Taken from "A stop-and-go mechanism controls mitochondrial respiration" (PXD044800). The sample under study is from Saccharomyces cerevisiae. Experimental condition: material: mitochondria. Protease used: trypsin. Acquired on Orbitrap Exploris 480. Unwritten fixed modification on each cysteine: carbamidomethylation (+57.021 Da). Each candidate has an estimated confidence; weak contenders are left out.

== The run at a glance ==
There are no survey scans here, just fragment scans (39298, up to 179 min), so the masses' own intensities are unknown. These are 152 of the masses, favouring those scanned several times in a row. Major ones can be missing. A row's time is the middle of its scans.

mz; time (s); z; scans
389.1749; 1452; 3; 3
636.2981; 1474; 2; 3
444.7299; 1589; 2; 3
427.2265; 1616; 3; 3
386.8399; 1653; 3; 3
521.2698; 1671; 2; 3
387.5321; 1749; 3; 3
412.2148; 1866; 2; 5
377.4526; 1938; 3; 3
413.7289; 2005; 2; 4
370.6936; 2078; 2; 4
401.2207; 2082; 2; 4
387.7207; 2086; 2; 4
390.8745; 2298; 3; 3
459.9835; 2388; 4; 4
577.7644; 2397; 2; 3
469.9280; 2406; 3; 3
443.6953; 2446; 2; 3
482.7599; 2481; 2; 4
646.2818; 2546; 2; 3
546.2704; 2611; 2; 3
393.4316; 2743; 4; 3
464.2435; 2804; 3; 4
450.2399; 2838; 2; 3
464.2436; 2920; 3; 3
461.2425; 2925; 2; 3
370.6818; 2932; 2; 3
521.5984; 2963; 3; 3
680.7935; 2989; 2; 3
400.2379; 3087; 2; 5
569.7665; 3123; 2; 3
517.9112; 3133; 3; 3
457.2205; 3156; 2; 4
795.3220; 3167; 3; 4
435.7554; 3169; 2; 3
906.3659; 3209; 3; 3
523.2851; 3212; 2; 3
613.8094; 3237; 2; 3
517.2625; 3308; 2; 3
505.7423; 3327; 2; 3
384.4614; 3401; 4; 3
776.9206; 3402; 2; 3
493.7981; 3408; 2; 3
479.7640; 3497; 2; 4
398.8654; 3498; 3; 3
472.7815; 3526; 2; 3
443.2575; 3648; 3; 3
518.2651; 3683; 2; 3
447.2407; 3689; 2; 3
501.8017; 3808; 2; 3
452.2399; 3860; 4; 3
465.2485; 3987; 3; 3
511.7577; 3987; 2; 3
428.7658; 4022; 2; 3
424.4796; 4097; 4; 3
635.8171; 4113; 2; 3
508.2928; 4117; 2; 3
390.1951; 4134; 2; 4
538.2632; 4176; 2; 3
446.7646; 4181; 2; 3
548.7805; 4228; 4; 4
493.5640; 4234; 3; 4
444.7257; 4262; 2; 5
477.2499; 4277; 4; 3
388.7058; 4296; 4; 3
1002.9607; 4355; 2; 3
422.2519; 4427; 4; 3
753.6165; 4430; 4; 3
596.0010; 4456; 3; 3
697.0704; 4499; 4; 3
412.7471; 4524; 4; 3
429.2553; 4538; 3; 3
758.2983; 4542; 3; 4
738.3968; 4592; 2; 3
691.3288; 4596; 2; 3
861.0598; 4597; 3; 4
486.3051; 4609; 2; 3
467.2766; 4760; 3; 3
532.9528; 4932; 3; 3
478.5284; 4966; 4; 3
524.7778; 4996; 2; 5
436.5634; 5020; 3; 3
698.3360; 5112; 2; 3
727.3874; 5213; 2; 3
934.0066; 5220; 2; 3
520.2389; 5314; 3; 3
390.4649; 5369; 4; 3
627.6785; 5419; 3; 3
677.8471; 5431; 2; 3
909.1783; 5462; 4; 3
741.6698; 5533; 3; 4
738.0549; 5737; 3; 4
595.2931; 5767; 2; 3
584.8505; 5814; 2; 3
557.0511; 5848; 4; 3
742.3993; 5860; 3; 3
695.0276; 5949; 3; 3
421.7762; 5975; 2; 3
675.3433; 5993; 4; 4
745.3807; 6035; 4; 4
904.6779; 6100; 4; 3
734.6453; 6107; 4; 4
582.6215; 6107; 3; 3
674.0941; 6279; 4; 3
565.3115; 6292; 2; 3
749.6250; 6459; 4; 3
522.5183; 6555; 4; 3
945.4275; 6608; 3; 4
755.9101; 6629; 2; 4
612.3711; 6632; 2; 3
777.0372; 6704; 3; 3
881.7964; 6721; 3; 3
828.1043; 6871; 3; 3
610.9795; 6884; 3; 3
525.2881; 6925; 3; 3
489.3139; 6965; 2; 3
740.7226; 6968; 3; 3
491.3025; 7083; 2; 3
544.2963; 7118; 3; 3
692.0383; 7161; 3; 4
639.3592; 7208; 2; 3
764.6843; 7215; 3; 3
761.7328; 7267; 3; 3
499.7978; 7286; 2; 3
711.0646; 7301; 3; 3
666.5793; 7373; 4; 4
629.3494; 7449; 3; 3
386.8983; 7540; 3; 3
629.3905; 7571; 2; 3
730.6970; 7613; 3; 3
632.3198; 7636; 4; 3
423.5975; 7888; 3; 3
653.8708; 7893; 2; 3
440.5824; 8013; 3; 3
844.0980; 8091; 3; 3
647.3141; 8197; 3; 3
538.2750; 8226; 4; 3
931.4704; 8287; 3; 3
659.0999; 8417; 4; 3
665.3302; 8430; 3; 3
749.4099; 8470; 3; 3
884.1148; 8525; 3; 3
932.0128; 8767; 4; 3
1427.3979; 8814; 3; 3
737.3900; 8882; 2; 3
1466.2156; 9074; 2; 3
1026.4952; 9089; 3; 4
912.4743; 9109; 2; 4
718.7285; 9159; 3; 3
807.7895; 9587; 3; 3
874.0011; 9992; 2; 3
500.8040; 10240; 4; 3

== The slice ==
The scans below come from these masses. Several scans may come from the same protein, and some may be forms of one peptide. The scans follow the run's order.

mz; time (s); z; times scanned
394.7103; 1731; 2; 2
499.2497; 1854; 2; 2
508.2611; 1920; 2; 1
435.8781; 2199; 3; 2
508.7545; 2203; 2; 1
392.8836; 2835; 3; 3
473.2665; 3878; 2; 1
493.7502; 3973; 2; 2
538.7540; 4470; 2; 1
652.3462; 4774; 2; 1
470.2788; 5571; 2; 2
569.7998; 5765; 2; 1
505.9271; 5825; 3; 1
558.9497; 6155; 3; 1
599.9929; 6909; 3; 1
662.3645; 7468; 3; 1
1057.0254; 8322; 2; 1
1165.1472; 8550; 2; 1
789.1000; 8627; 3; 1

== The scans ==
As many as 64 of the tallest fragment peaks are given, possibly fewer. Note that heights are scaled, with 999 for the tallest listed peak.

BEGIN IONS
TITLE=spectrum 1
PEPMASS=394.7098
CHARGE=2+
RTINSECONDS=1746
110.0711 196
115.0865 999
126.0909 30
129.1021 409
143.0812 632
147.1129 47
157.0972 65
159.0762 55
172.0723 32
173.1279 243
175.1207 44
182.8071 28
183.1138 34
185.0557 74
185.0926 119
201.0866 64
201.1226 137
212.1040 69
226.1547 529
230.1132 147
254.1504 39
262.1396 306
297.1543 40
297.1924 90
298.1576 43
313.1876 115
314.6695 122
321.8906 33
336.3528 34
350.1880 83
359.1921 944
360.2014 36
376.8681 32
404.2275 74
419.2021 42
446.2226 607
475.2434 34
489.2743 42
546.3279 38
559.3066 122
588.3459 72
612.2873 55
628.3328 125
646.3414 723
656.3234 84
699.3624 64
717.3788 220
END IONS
Plausible peptides: no confident match

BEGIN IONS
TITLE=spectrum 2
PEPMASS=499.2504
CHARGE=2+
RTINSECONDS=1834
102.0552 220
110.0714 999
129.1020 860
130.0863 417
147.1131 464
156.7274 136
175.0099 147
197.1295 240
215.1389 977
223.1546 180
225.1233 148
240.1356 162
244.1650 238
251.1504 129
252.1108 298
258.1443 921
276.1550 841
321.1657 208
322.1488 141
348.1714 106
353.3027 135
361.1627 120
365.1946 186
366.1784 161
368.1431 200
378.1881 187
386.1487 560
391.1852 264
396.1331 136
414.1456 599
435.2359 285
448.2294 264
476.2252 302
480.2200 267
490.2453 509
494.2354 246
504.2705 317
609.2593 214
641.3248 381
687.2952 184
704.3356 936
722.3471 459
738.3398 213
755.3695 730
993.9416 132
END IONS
Plausible peptides:
#1 EINHLDEK | 99%
Protein: Mitochondrial DnaJ homolog 2 (MDJ2, P42834)
Fragment ions: imm. H at 110.0714, a2 at 215.1389, b6-H2O at 704.3356, y2-H2O at 258.1443, y1-H2O at 129.1020, y2 at 276.1550, y6 at 755.3695, precursor-H2O 2+ at 490.2453, y1 at 147.1131, b6 at 722.3471, y1-NH3 at 130.0863, y5 at 641.3248, y4 at 504.2705, b4-H2O at 476.2252, NH internal at 252.1108, NHLD internal at 480.2200, y3 at 391.1852, b4 at 494.2354, a1 at 102.0552, y6-NH3 at 738.3398, y5 2+ at 321.1657, y6 2+ at 378.1881, INH internal at 365.1946, HL-CO internal at 223.1546, HLD internal at 366.1784, b2-H2O at 225.1233, HL internal at 251.1504

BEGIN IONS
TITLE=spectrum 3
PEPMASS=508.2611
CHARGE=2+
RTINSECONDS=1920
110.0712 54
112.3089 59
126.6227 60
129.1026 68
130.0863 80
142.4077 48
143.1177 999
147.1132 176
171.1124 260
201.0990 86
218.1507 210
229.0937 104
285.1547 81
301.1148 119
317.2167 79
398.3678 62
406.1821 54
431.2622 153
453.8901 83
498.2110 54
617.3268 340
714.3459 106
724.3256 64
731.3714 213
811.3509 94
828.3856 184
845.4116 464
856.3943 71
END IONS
Plausible peptides:
#1 GLNNGENVAK | 99%
Protein: NGG1-interacting factor 3 (NIF3, P53081)
Fragment ions: a2 at 143.1177, y8 at 845.4116, y6 at 617.3268, b2 at 171.1124, y7 at 731.3714, y2 at 218.1507, y8-NH3 at 828.3856, y1 at 147.1132, y4 at 431.2622, NGE internal at 301.1148, y7-NH3 at 714.3459, NN internal at 229.0937, NN-CO internal at 201.0990, b3 at 285.1547, y1-NH3 at 130.0863, y3 at 317.2167, y1-H2O at 129.1026

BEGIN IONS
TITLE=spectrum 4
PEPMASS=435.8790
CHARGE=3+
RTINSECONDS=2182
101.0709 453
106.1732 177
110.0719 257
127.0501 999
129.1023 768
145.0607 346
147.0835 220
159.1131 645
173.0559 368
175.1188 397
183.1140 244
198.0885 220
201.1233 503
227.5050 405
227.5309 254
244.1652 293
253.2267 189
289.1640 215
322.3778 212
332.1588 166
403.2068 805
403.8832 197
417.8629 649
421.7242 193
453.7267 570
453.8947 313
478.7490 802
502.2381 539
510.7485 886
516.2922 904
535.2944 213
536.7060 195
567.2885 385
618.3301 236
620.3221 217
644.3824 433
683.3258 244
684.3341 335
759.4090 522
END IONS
Plausible peptides:
#1 GDLNM(ox)DKINNR | 99%
Protein: Mitochondrial import inner membrane translocase subunit TIM16 (PAM16, P42949)
Fragment ions: y4 at 516.2922, y8 2+ at 510.7485, y3 at 403.2068, y8-CH4SO 2+ at 478.7490, y7 2+ at 453.7267, y8-NH3 2+ at 502.2381, y6 at 759.4090, y5 at 644.3824, y1 at 175.1188, y9 2+ at 567.2885, b2 at 173.0559, a2 at 145.0607, y2 at 289.1640, y9-CH4SO 2+ at 535.2944, y7-CH4SO 2+ at 421.7242

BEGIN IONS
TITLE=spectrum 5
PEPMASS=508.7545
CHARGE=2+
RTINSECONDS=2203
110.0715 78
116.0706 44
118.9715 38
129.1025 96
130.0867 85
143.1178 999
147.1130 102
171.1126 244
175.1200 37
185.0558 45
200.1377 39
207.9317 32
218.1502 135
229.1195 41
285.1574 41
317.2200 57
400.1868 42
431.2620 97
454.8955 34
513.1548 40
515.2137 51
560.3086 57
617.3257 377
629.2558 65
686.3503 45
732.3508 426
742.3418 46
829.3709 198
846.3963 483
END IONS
Against scan 3, the neutral mass is about 0.99 Da heavier. Shared peaks include scan 3's b2, b3, y1, y2, y3, y4 and y6. Moved by the same mass: scan 3's y7 to 732.3508, y8 to 846.3963.
Plausible peptides:
#1 GLNN(deam)GENVAK | 99%
Protein: NGG1-interacting factor 3 (NIF3, P53081)
Fragment ions: a2 at 143.1178, y8 at 846.3963, y7 at 732.3508, y6 at 617.3257, b2 at 171.1126, y8-NH3 at 829.3709, y2 at 218.1502, y1 at 147.1130, y4 at 431.2620, y1-H2O at 129.1025, y1-NH3 at 130.0867, y3 at 317.2200, y5 at 560.3086, b4 at 400.1868, b3 at 285.1574, y2-H2O at 200.1377

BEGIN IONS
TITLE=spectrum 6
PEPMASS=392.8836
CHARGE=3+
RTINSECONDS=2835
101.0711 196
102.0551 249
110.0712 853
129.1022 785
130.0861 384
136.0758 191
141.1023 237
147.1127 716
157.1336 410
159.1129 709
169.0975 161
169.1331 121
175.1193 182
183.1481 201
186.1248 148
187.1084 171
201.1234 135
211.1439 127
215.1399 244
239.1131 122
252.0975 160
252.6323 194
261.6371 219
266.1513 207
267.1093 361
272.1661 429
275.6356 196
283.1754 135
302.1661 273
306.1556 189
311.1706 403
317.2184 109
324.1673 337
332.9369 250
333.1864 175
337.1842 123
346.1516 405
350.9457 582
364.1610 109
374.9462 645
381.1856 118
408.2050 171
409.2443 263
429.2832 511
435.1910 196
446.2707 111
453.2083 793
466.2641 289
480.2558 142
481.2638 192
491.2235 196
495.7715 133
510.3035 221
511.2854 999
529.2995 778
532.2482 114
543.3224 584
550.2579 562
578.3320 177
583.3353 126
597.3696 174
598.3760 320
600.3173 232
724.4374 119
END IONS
Plausible peptides: unidentified

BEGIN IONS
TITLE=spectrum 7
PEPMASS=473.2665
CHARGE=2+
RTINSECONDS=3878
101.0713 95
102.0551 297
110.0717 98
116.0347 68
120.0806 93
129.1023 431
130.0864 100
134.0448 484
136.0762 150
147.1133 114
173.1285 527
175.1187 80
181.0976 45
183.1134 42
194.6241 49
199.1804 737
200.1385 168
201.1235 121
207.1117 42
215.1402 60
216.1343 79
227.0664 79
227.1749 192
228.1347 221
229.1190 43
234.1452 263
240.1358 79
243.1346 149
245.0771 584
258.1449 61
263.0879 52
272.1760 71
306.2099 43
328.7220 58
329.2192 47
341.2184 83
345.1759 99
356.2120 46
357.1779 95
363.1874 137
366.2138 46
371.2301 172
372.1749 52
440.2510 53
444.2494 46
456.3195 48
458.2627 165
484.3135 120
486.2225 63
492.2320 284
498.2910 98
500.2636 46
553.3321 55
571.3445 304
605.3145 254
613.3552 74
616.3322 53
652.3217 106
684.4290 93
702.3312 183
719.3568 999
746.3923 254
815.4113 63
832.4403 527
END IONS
Plausible peptides:
#1 ILNIEESK | 99%
Protein: Mitochondrial import inner membrane translocase subunit TIM16 (PAM16, P42949)
Fragment ions: y6 at 719.3568, a2 at 199.1804, y7 at 832.4403, y1-H2O at 129.1023, imm. E at 102.0551, y4 at 492.2320, y2 at 234.1452, y5 at 605.3145, b2 at 227.1749, y6-NH3 at 702.3312, y3 at 363.1874, y1 at 147.1133, y1-NH3 at 130.0864, y3-H2O at 345.1759, NIE internal at 357.1779, b3 at 341.2184, y2-H2O at 216.1343, NIEE internal at 486.2225, y7-NH3 at 815.4113, IEE internal at 372.1749

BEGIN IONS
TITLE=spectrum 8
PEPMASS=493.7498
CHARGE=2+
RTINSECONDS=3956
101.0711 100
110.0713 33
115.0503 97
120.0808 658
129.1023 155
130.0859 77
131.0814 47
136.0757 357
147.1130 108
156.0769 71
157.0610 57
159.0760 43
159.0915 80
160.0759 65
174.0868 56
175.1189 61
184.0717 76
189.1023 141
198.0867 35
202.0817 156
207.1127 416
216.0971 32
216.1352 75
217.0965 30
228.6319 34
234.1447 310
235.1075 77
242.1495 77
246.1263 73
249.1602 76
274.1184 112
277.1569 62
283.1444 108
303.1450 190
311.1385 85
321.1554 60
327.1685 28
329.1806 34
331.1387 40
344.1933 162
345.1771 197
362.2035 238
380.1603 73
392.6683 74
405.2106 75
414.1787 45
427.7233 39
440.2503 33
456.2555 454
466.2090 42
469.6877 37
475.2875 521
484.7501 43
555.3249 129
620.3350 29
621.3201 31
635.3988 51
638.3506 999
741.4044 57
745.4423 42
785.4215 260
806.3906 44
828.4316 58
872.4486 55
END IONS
Plausible peptides:
#1 GGSFYLQSK | 99%
Protein: Mitochondrial import inner membrane translocase subunit TIM16 (PAM16, P42949)
Fragment ions: y5 at 638.3506, imm. F at 120.0808, y4 at 475.2875, SF-CO internal at 207.1127, imm. Y at 136.0757, y2 at 234.1447, y6 at 785.4215, y3 at 362.2035, y3-NH3 at 345.1771, y3-H2O at 344.1933, b3 at 202.0817, y1-H2O at 129.1023, y1 at 147.1130, FY-CO internal at 283.1444, imm. Q at 101.0711, b2 at 115.0503, FY internal at 311.1385, SF internal at 235.1075, y1-NH3 at 130.0859, LQ internal at 242.1495, YL-CO internal at 249.1602, b3-H2O at 184.0717, YLQ internal at 405.2106, y2-H2O at 216.1352, YL internal at 277.1569, a3 at 174.0868, y7 at 872.4486, precursor-H2O 2+ at 484.7501, b4-H2O at 331.1387, y7-H2O 2+ at 427.7233, QS-H2O internal at 198.0867, LQS internal at 329.1806, QS internal at 216.0971, y5-NH3 at 621.3201, SF-H2O internal at 217.0965, y5-H2O at 620.3350
Apparently also in the isolation window: SASWVPPSR, 2+, precursor 493.76. Ions: b2 at 159.0760, y1 at 175.1189, y4 at 456.2555, y5 at 555.3249, y6 at 741.4044, y7 at 828.4316

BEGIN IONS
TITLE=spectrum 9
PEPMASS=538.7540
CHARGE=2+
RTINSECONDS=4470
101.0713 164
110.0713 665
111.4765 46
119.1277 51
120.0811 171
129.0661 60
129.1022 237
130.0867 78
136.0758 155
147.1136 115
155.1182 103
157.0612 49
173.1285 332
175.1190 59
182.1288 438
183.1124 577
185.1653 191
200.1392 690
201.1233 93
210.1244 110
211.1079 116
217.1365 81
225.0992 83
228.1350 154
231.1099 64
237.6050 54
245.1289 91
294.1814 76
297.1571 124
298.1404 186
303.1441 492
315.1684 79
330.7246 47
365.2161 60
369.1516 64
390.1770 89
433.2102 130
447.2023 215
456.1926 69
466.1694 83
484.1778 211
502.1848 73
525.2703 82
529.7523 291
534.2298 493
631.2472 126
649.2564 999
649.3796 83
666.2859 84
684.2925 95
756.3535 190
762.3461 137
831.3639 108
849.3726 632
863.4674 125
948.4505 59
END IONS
Plausible peptides:
#1 QVSAYQ(deam)HDK | 95%
Protein: Peroxisomal acyl-coenzyme A thioester hydrolase 1 (TES1, P41903)
Fragment ions: a2 at 200.1392, imm. H at 110.0713, y7 at 849.3726, precursor-H2O 2+ at 529.7523, y1-H2O at 129.1022, b3-NH3 at 298.1404, a1 at 101.0713, imm. Y at 136.0758, b2 at 228.1350, y6 at 762.3461, b3-H2O at 297.1571, b2-NH3 at 211.1079, y1 at 147.1136, b2-H2O at 210.1244, y7-H2O at 831.3639, b3 at 315.1684, y1-NH3 at 130.0867, y8 at 948.4505

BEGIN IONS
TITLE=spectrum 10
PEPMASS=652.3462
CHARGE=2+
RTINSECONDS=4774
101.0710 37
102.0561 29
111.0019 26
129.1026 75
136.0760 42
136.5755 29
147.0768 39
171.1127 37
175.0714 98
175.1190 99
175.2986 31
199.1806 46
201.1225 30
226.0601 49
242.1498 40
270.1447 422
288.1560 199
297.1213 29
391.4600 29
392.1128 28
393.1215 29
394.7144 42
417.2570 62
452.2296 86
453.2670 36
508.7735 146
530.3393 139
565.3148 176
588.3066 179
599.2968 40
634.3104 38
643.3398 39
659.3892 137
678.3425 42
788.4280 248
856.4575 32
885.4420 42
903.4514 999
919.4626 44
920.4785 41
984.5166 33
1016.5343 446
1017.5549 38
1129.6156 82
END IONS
Plausible peptides:
#1 SSLIDEELKNR | 99%
Protein: Mitochondrial DnaJ homolog 2 (MDJ2, P42834)
Fragment ions: y7 at 903.4514, y8 at 1016.5343, b3-H2O at 270.1447, y6 at 788.4280, b3 at 288.1560, y9 2+ at 565.3148, y8 2+ at 508.7735, y4 at 530.3393, y5 at 659.3892, y1 at 175.1190, b2 at 175.0714, y7 2+ at 452.2296, y9 at 1129.6156, y3 at 417.2570, y6 2+ at 394.7144, y7-H2O at 885.4420, a2 at 147.0768, precursor-H2O 2+ at 643.3398, SL internal at 201.1225, imm. E at 102.0561

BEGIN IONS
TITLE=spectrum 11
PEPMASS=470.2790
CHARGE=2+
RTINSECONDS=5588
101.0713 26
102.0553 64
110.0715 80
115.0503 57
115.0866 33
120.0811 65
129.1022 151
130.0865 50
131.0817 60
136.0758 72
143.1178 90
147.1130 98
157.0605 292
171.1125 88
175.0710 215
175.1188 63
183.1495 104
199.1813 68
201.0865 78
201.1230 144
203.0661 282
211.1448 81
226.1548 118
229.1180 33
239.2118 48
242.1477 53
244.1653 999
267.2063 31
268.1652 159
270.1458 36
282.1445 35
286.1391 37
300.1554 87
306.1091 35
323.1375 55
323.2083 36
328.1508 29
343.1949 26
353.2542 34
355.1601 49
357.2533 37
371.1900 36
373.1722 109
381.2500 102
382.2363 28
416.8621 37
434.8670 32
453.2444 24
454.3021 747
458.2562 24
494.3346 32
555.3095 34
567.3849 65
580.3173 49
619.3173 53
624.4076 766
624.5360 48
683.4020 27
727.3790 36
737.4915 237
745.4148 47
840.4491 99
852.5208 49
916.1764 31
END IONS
Plausible peptides:
#1 SDIGIPLPK | 99%
Protein: Probable electron transfer flavoprotein-ubiquinone oxidoreductase, mitochondrial (CIR2, Q08822)
Fragment ions: y2 at 244.1653, y6 at 624.4076, y4 at 454.3021, b2 at 203.0661, y7 at 737.4915, a2 at 175.0710, GIP internal at 268.1652, y1-H2O at 129.1022, DI-CO internal at 201.1230, y2-H2O at 226.1548, b4 at 373.1722, IP-CO internal at 183.1495, IGIP internal at 381.2500, y1 at 147.1130, IG-CO internal at 143.1178, IG internal at 171.1125, IP internal at 211.1448, y5 at 567.3849, y1-NH3 at 130.0865, b4-H2O at 355.1601, y8 at 852.5208, DIG internal at 286.1391, y3 at 357.2533, DI internal at 229.1180

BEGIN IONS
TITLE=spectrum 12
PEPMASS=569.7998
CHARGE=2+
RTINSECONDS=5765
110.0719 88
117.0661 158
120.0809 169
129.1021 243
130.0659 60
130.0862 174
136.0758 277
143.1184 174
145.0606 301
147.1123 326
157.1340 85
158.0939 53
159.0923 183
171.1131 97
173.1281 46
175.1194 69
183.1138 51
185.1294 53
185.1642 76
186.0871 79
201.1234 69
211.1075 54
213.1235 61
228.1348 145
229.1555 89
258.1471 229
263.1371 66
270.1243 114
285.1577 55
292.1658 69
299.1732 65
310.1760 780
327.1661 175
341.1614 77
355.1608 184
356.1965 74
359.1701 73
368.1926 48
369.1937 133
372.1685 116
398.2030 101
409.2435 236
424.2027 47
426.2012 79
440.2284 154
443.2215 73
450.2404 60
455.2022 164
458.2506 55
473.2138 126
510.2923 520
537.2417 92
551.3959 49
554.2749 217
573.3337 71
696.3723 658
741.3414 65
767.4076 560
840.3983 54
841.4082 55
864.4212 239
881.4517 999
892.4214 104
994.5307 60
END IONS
Plausible peptides:
#1 SGLNAWTVYK | 99%
Protein: Mitochondrial DnaJ homolog 2 (MDJ2, P42834)
Fragment ions: y7 at 881.4517, y2 at 310.1760, y5 at 696.3723, y6 at 767.4076, y4 at 510.2923, y1 at 147.1123, b2 at 145.0606, imm. Y at 136.0758, y1-H2O at 129.1021, y7-NH3 at 864.4212, y3 at 409.2435, b3 at 258.1471, b4-NH3 at 355.1608, imm. W at 159.0923, GL-CO internal at 143.1184, y1-NH3 at 130.0862, a2 at 117.0661, LN internal at 228.1348, NAWT internal at 473.2138, NAW internal at 372.1685, GL internal at 171.1131, NA internal at 186.0871, b5-NH3 at 426.2012, AWT-H2O internal at 341.1614, AWT internal at 359.1701, b5 at 443.2215, y2-H2O at 292.1658, TV internal at 201.1234, VY internal at 263.1371, LNA internal at 299.1732, y8 at 994.5307, GLN internal at 285.1577, NA-CO internal at 158.0939, TV-H2O internal at 183.1138, TV-CO internal at 173.1281

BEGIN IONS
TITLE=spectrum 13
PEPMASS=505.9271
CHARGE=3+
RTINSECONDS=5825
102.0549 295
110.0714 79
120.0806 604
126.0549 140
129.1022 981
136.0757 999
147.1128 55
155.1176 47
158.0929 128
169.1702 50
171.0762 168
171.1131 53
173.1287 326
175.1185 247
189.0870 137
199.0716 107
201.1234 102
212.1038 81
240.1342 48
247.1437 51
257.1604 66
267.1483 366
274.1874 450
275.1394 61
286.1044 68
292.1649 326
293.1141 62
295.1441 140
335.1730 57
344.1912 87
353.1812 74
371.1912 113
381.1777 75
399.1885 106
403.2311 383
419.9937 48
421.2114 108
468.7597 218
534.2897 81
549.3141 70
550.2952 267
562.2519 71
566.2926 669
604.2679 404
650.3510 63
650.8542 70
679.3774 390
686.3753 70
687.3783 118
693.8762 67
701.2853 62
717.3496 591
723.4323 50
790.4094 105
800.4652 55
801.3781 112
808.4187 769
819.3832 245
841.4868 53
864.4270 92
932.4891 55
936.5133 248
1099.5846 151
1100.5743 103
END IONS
Plausible peptides:
#1 ESSIYKELYEVR | 99%
Protein: Probable electron transfer flavoprotein-ubiquinone oxidoreductase, mitochondrial (CIR2, Q08822)
Fragment ions: imm. Y at 136.0757, y6 at 808.4187, y4 at 566.2926, y2 at 274.1874, y5 at 679.3774, y3 at 403.2311, SI-CO internal at 173.1287, YK internal at 292.1649, a1 at 102.0549, y8 2+ at 550.2952, y7 at 936.5133, y1 at 175.1185, b7-H2O at 819.3832, y7 2+ at 468.7597, y8 at 1099.5846, a2 at 189.0870, y1-NH3 at 158.0929, YKE internal at 421.2114, b2-H2O at 199.0716, b4-H2O at 399.1885, y6-H2O at 790.4094, SI internal at 201.1234, IYKE internal at 534.2897, b5-H2O at 562.2519, y10 2+ 13C at 650.8542, b3-H2O at 286.1044, y11 2+ at 693.8762, y2-NH3 at 257.1604, y10 2+ at 650.3510, YE internal at 293.1141, y4-NH3 2+ at 275.1394

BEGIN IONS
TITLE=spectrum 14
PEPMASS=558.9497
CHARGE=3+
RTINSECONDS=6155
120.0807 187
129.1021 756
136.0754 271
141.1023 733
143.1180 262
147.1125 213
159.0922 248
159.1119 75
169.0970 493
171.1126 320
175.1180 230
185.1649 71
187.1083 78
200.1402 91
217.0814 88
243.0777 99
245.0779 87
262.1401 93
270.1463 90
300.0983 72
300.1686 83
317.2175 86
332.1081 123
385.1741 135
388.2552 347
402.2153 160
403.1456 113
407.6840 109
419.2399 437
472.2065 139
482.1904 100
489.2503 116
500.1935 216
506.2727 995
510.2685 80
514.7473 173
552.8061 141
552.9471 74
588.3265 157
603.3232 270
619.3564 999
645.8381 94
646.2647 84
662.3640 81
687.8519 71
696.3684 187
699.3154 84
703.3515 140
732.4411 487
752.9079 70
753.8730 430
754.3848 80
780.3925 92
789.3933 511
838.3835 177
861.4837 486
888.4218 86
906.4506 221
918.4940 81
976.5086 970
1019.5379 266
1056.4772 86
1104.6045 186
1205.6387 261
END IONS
Plausible peptides:
#1 PATDDAKDELLSPFR | 99%
Protein: Altered inheritance of mitochondria protein 19, mitochondrial (AIM19, P40502)
Fragment ions: y5 at 619.3564, y4 at 506.2727, y8 at 976.5086, a2 at 141.1023, y14 2+ at 789.3933, b2 at 169.0970, y6 at 732.4411, y7 at 861.4837, y3 at 419.2399, y13 2+ at 753.8730, y1 at 175.1180, b5 at 500.1935, imm. F at 120.0807, y9 at 1104.6045, y3-NH3 at 402.2153, y10 2+ at 588.3265, y9 2+ at 552.8061, y12 2+ at 703.3515, b9 2+ at 472.2065, b4 at 385.1741, TDD internal at 332.1081, y4-NH3 at 489.2503, ATDD internal at 403.1456, b8 2+ at 407.6840, b5-H2O at 482.1904, y11 2+ at 645.8381, y14-H2O 2+ at 780.3925, AK internal at 200.1402, b3 at 270.1463, TD internal at 217.0814, DE internal at 245.0779, b10 at 1056.4772, precursor-H2O 3+ at 552.9471

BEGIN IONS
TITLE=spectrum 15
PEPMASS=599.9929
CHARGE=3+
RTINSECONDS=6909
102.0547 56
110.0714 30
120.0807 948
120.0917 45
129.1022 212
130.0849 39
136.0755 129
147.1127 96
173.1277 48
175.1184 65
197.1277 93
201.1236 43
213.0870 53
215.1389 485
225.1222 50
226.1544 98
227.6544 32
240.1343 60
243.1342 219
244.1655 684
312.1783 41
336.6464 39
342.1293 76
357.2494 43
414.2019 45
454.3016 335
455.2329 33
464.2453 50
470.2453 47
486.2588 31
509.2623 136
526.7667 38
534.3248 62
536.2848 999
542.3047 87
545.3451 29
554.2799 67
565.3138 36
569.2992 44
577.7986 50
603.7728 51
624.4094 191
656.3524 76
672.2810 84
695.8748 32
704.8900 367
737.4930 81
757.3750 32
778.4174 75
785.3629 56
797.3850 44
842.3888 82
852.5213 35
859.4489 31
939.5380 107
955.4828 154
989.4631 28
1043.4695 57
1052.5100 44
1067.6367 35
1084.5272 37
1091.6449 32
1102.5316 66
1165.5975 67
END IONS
Relative to scan 11, the neutral mass is about 858.41 Da heavier. The peaks in common include scan 11's y1, y2, y3, y4, y6, y7 and y8.
Plausible peptides:
#1 ELFPDEKSDIGIPLPK | 99%
Protein: Probable electron transfer flavoprotein-ubiquinone oxidoreductase, mitochondrial (CIR2, Q08822)
Fragment ions: imm. F at 120.0807, y2 at 244.1655, a2 at 215.1389, y13 2+ at 704.8900, y4 at 454.3016, b2 at 243.1342, y1-H2O at 129.1022, y6 at 624.4094, y9 at 939.5380, y2-H2O at 226.1544, y1 at 147.1127, PDEKSD internal at 672.2810, b7-NH3 at 842.3888, y7 at 737.4930, PDE internal at 342.1293, y12 2+ at 656.3524, y14 2+ at 778.4174, y10 2+ at 534.3248, b9-H2O at 1043.4695, a1 at 102.0547, PD internal at 213.0870, b2-H2O at 225.1222, y3 at 357.2494, y1-NH3 at 130.0849, y10 at 1067.6367, y8 at 852.5213, y4 2+ at 227.6544, y13-H2O 2+ at 695.8748

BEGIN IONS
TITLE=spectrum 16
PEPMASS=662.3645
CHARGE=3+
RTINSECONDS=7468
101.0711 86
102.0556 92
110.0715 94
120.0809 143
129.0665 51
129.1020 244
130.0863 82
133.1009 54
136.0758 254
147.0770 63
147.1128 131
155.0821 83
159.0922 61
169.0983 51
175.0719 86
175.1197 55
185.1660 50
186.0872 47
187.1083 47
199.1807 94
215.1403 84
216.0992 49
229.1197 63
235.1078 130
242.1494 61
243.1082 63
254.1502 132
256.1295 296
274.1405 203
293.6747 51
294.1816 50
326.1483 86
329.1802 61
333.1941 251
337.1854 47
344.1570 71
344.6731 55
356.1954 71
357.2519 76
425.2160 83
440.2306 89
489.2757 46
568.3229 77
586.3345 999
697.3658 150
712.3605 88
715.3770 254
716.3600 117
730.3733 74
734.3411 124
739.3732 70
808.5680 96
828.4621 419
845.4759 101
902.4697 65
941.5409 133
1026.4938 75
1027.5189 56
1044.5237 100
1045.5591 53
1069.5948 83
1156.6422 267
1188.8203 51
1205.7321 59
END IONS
Plausible peptides:
#1 SSVLGGQTVSGAILEPGVWK | 99%
Protein: Probable electron transfer flavoprotein-ubiquinone oxidoreductase, mitochondrial (CIR2, Q08822)
Fragment ions: y5 at 586.3345, y7 at 828.4621, b3-H2O at 256.1295, y11 at 1156.6422, y6 at 715.3770, y2 at 333.1941, y1-H2O at 129.1020, b3 at 274.1405, y6-H2O at 697.3658, y8 at 941.5409, PGV internal at 254.1502, y1 at 147.1128, b12 at 1044.5237, imm. E at 102.0556, PGVW internal at 440.2306, b8-H2O at 712.3605, b2 at 175.0719, imm. Q at 101.0711, PG internal at 155.0821, y10 at 1069.5948, y1-NH3 at 130.0863, b8 at 730.3733, GGQT internal at 344.1570, LGGQ internal at 356.1954, a2 at 147.0770, GGQ internal at 243.1082, GAI internal at 242.1494, QTV internal at 329.1802, imm. W at 159.0922, b12-NH3 at 1027.5189, SV-H2O internal at 169.0983, GA internal at 129.0665, y5 2+ at 293.6747, SGA internal at 216.0992, SV internal at 187.1083, GQ internal at 186.0872, y4 at 489.2757

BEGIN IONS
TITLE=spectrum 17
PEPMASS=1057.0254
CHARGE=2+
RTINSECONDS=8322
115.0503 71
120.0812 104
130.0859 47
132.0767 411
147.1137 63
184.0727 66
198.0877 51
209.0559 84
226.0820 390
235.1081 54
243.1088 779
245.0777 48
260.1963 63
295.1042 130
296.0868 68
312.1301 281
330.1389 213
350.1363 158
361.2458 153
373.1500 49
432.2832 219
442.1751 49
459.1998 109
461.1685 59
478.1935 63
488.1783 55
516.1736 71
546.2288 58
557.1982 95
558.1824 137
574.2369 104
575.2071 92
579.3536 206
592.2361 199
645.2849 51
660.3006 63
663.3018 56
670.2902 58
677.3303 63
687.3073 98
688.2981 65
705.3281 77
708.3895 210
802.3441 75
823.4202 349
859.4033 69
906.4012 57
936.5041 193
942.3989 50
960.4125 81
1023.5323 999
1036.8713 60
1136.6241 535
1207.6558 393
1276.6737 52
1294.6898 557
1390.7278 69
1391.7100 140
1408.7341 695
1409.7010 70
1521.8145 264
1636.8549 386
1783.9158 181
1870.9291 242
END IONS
Plausible peptides:
#1 NQSFDLNSAISIDEFATLK | 99%
Protein: Small ribosomal subunit protein mS42 (RSM26, P47141)
Fragment ions: y9 at 1023.5323, b2 at 243.1088, y13 at 1408.7341, y12 at 1294.6898, y10 at 1136.6241, y11 at 1207.6558, b2-NH3 at 226.0820, y15 at 1636.8549, y7 at 823.4202, b3-H2O at 312.1301, y14 at 1521.8145, y17 at 1870.9291, y4 at 432.2832, b3 at 330.1389, y6 at 708.3895, y5 at 579.3536, b5 at 592.2361, y8 at 936.5041, y16 at 1783.9158, SFD internal at 350.1363, y3 at 361.2458, y13-NH3 at 1391.7100, b4-H2O at 459.1998, b5-H2O at 574.2369, imm. F at 120.0812, b6-H2O at 687.3073, b5-NH3 at 575.2071, b9-NH3 at 960.4125, b6 at 705.3281, b7-NH3 at 802.3441, y13-H2O at 1390.7278, b6-NH3 at 688.2981, y2 at 260.1963, a6 at 677.3303, QSFD internal at 478.1935, y1 at 147.1137, b8 at 906.4012, SF internal at 235.1081, y12-H2O at 1276.6737, DE internal at 245.0777, y1-NH3 at 130.0859

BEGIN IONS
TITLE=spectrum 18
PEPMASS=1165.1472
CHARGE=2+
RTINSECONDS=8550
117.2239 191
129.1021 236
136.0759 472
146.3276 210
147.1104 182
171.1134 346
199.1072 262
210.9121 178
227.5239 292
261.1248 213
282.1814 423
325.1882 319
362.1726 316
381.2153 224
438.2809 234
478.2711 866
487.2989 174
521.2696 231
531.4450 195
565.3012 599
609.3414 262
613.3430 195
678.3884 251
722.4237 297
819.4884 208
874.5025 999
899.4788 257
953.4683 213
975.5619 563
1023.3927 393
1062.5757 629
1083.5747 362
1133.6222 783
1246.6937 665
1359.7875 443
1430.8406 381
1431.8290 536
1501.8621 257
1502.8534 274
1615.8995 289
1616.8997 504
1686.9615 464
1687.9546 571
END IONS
Plausible peptides:
#1 TPYPALANAALLASTPVLSPSFK | 99%
Protein: Altered inheritance of mitochondria protein 19, mitochondrial (AIM19, P40502)
Fragment ions: y8 at 874.5025, y4 at 478.2711, y11 at 1133.6222, y12 at 1246.6937, y10 at 1062.5757, y5 at 565.3012, y17 13C at 1687.9546, y9 at 975.5619, y16 13C at 1616.8997, imm. Y at 136.0759, y17 at 1686.9615, y13 at 1359.7875, PAL internal at 282.1814, y14 at 1430.8406, b11 at 1083.5747, a2 at 171.1134, b3 at 362.1726, y16 at 1615.8995, y15 13C at 1502.8534, b2 at 199.1072, y15 at 1501.8621, b9 at 899.4788, y6 at 678.3884, y1-H2O at 129.1021, y3 at 381.2153, b10-NH3 at 953.4683, PY internal at 261.1248, y1 at 147.1104

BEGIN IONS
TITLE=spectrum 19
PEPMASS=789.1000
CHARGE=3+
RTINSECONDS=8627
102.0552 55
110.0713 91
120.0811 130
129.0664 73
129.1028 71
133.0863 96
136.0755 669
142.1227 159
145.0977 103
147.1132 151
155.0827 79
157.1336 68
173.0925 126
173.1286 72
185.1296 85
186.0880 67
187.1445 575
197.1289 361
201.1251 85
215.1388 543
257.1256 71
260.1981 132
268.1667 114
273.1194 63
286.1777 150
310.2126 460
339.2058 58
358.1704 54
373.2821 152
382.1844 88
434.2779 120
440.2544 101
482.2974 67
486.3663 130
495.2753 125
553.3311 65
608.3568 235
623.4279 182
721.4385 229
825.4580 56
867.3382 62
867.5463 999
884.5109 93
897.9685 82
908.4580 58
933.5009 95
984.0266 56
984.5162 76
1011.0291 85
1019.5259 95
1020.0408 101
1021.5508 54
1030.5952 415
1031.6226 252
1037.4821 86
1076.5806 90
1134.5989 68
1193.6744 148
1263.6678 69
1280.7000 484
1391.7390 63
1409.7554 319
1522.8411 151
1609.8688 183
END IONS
Plausible peptides:
#1 LTLATAGQSLESYYPFHILLK | 99%
Protein: Small ribosomal subunit protein mS42 (RSM26, P47141)
Fragment ions: y7 at 867.5463, imm. Y at 136.0755, y3 2+ at 187.1445, b2 at 215.1388, y10 at 1280.7000, b3-H2O at 310.2126, y8 at 1030.5952, b2-H2O at 197.1289, y11 at 1409.7554, PFHIL internal at 608.3568, PFHILL internal at 721.4385, y13 at 1609.8688, y5 at 623.4279, y3 at 373.2821, y1 at 147.1132, y12 at 1522.8411, TLA internal at 286.1777, y9 at 1193.6744, y2 at 260.1981, imm. F at 120.0811, y4 at 486.3663, AT internal at 173.0925, PFHI internal at 495.2753, y7 2+ at 434.2779, TLA-H2O internal at 268.1667, AT-CO internal at 145.0977, y18 2+ at 1019.5259, y16 2+ at 933.5009, imm. H at 110.0713, LA internal at 185.1296, SL internal at 201.1251, y18-NH3 2+ at 1011.0291, y15 2+ at 897.9685, AT-H2O internal at 155.0827, AG internal at 129.0664, SL-CO internal at 173.1286, y1-H2O at 129.1028, AGQ internal at 257.1256, y10-NH3 at 1263.6678, LA-CO internal at 157.1336, b5-H2O at 482.2974, GQ internal at 186.0880, b6-H2O at 553.3311, y11-H2O at 1391.7390, GQS internal at 273.1194, b9-H2O at 825.4580, y17 2+ at 984.0266, imm. E at 102.0552, TAGQ internal at 358.1704

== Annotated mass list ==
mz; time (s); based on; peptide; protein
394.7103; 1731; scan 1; no label; -
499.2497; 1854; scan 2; EINHLDEK; MDJ2
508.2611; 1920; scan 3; GLNNGENVAK; NIF3
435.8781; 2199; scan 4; GDLNM(ox)DKINNR; PAM16
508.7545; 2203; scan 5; GLNN(deam)GENVAK; NIF3
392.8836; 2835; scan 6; no label; -
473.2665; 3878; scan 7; ILNIEESK; PAM16
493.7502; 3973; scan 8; GGSFYLQSK; PAM16
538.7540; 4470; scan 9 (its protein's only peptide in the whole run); QVSAYQ(deam)HDK; TES1 (rests on one peptide)
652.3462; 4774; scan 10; SSLIDEELKNR; MDJ2
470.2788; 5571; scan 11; SDIGIPLPK; CIR2
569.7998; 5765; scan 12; SGLNAWTVYK; MDJ2
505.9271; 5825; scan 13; ESSIYKELYEVR; CIR2
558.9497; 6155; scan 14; PATDDAKDELLSPFR; AIM19
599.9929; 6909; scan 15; ELFPDEKSDIGIPLPK; CIR2
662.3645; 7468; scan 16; SSVLGGQTVSGAILEPGVWK; CIR2
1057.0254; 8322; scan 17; NQSFDLNSAISIDEFATLK; RSM26
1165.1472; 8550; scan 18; TPYPALANAALLASTPVLSPSFK; AIM19
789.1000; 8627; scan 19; LTLATAGQSLESYYPFHILLK; RSM26

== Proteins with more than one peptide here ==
- Scans 2, 10 and 12: 3 peptides of Mitochondrial DnaJ homolog 2 (MDJ2, P42834). These scans cover residues 20-29, 59-69 and 96-103 of its 146 residues.
- Scans 4, 7 and 8: 3 peptides of Mitochondrial import inner membrane translocase subunit TIM16 (PAM16, P42949). These scans cover residues 61-79 and 92-100 of its 149 residues.
- Scans 11, 13, 15 and 16: 4 peptides of Probable electron transfer flavoprotein-ubiquinone oxidoreductase, mitochondrial (CIR2, Q08822). These scans cover residues 101-136 and 451-462 of its 631 residues.
- Scans 14 and 18: 2 peptides of Altered inheritance of mitochondria protein 19, mitochondrial (AIM19, P40502). These scans cover residues 5-19 and 27-49 of its 157 residues.
- Scans 17 and 19: 2 peptides of Small ribosomal subunit protein mS42 (RSM26, P47141). These scans cover residues 49-69 and 180-198 of its 266 residues.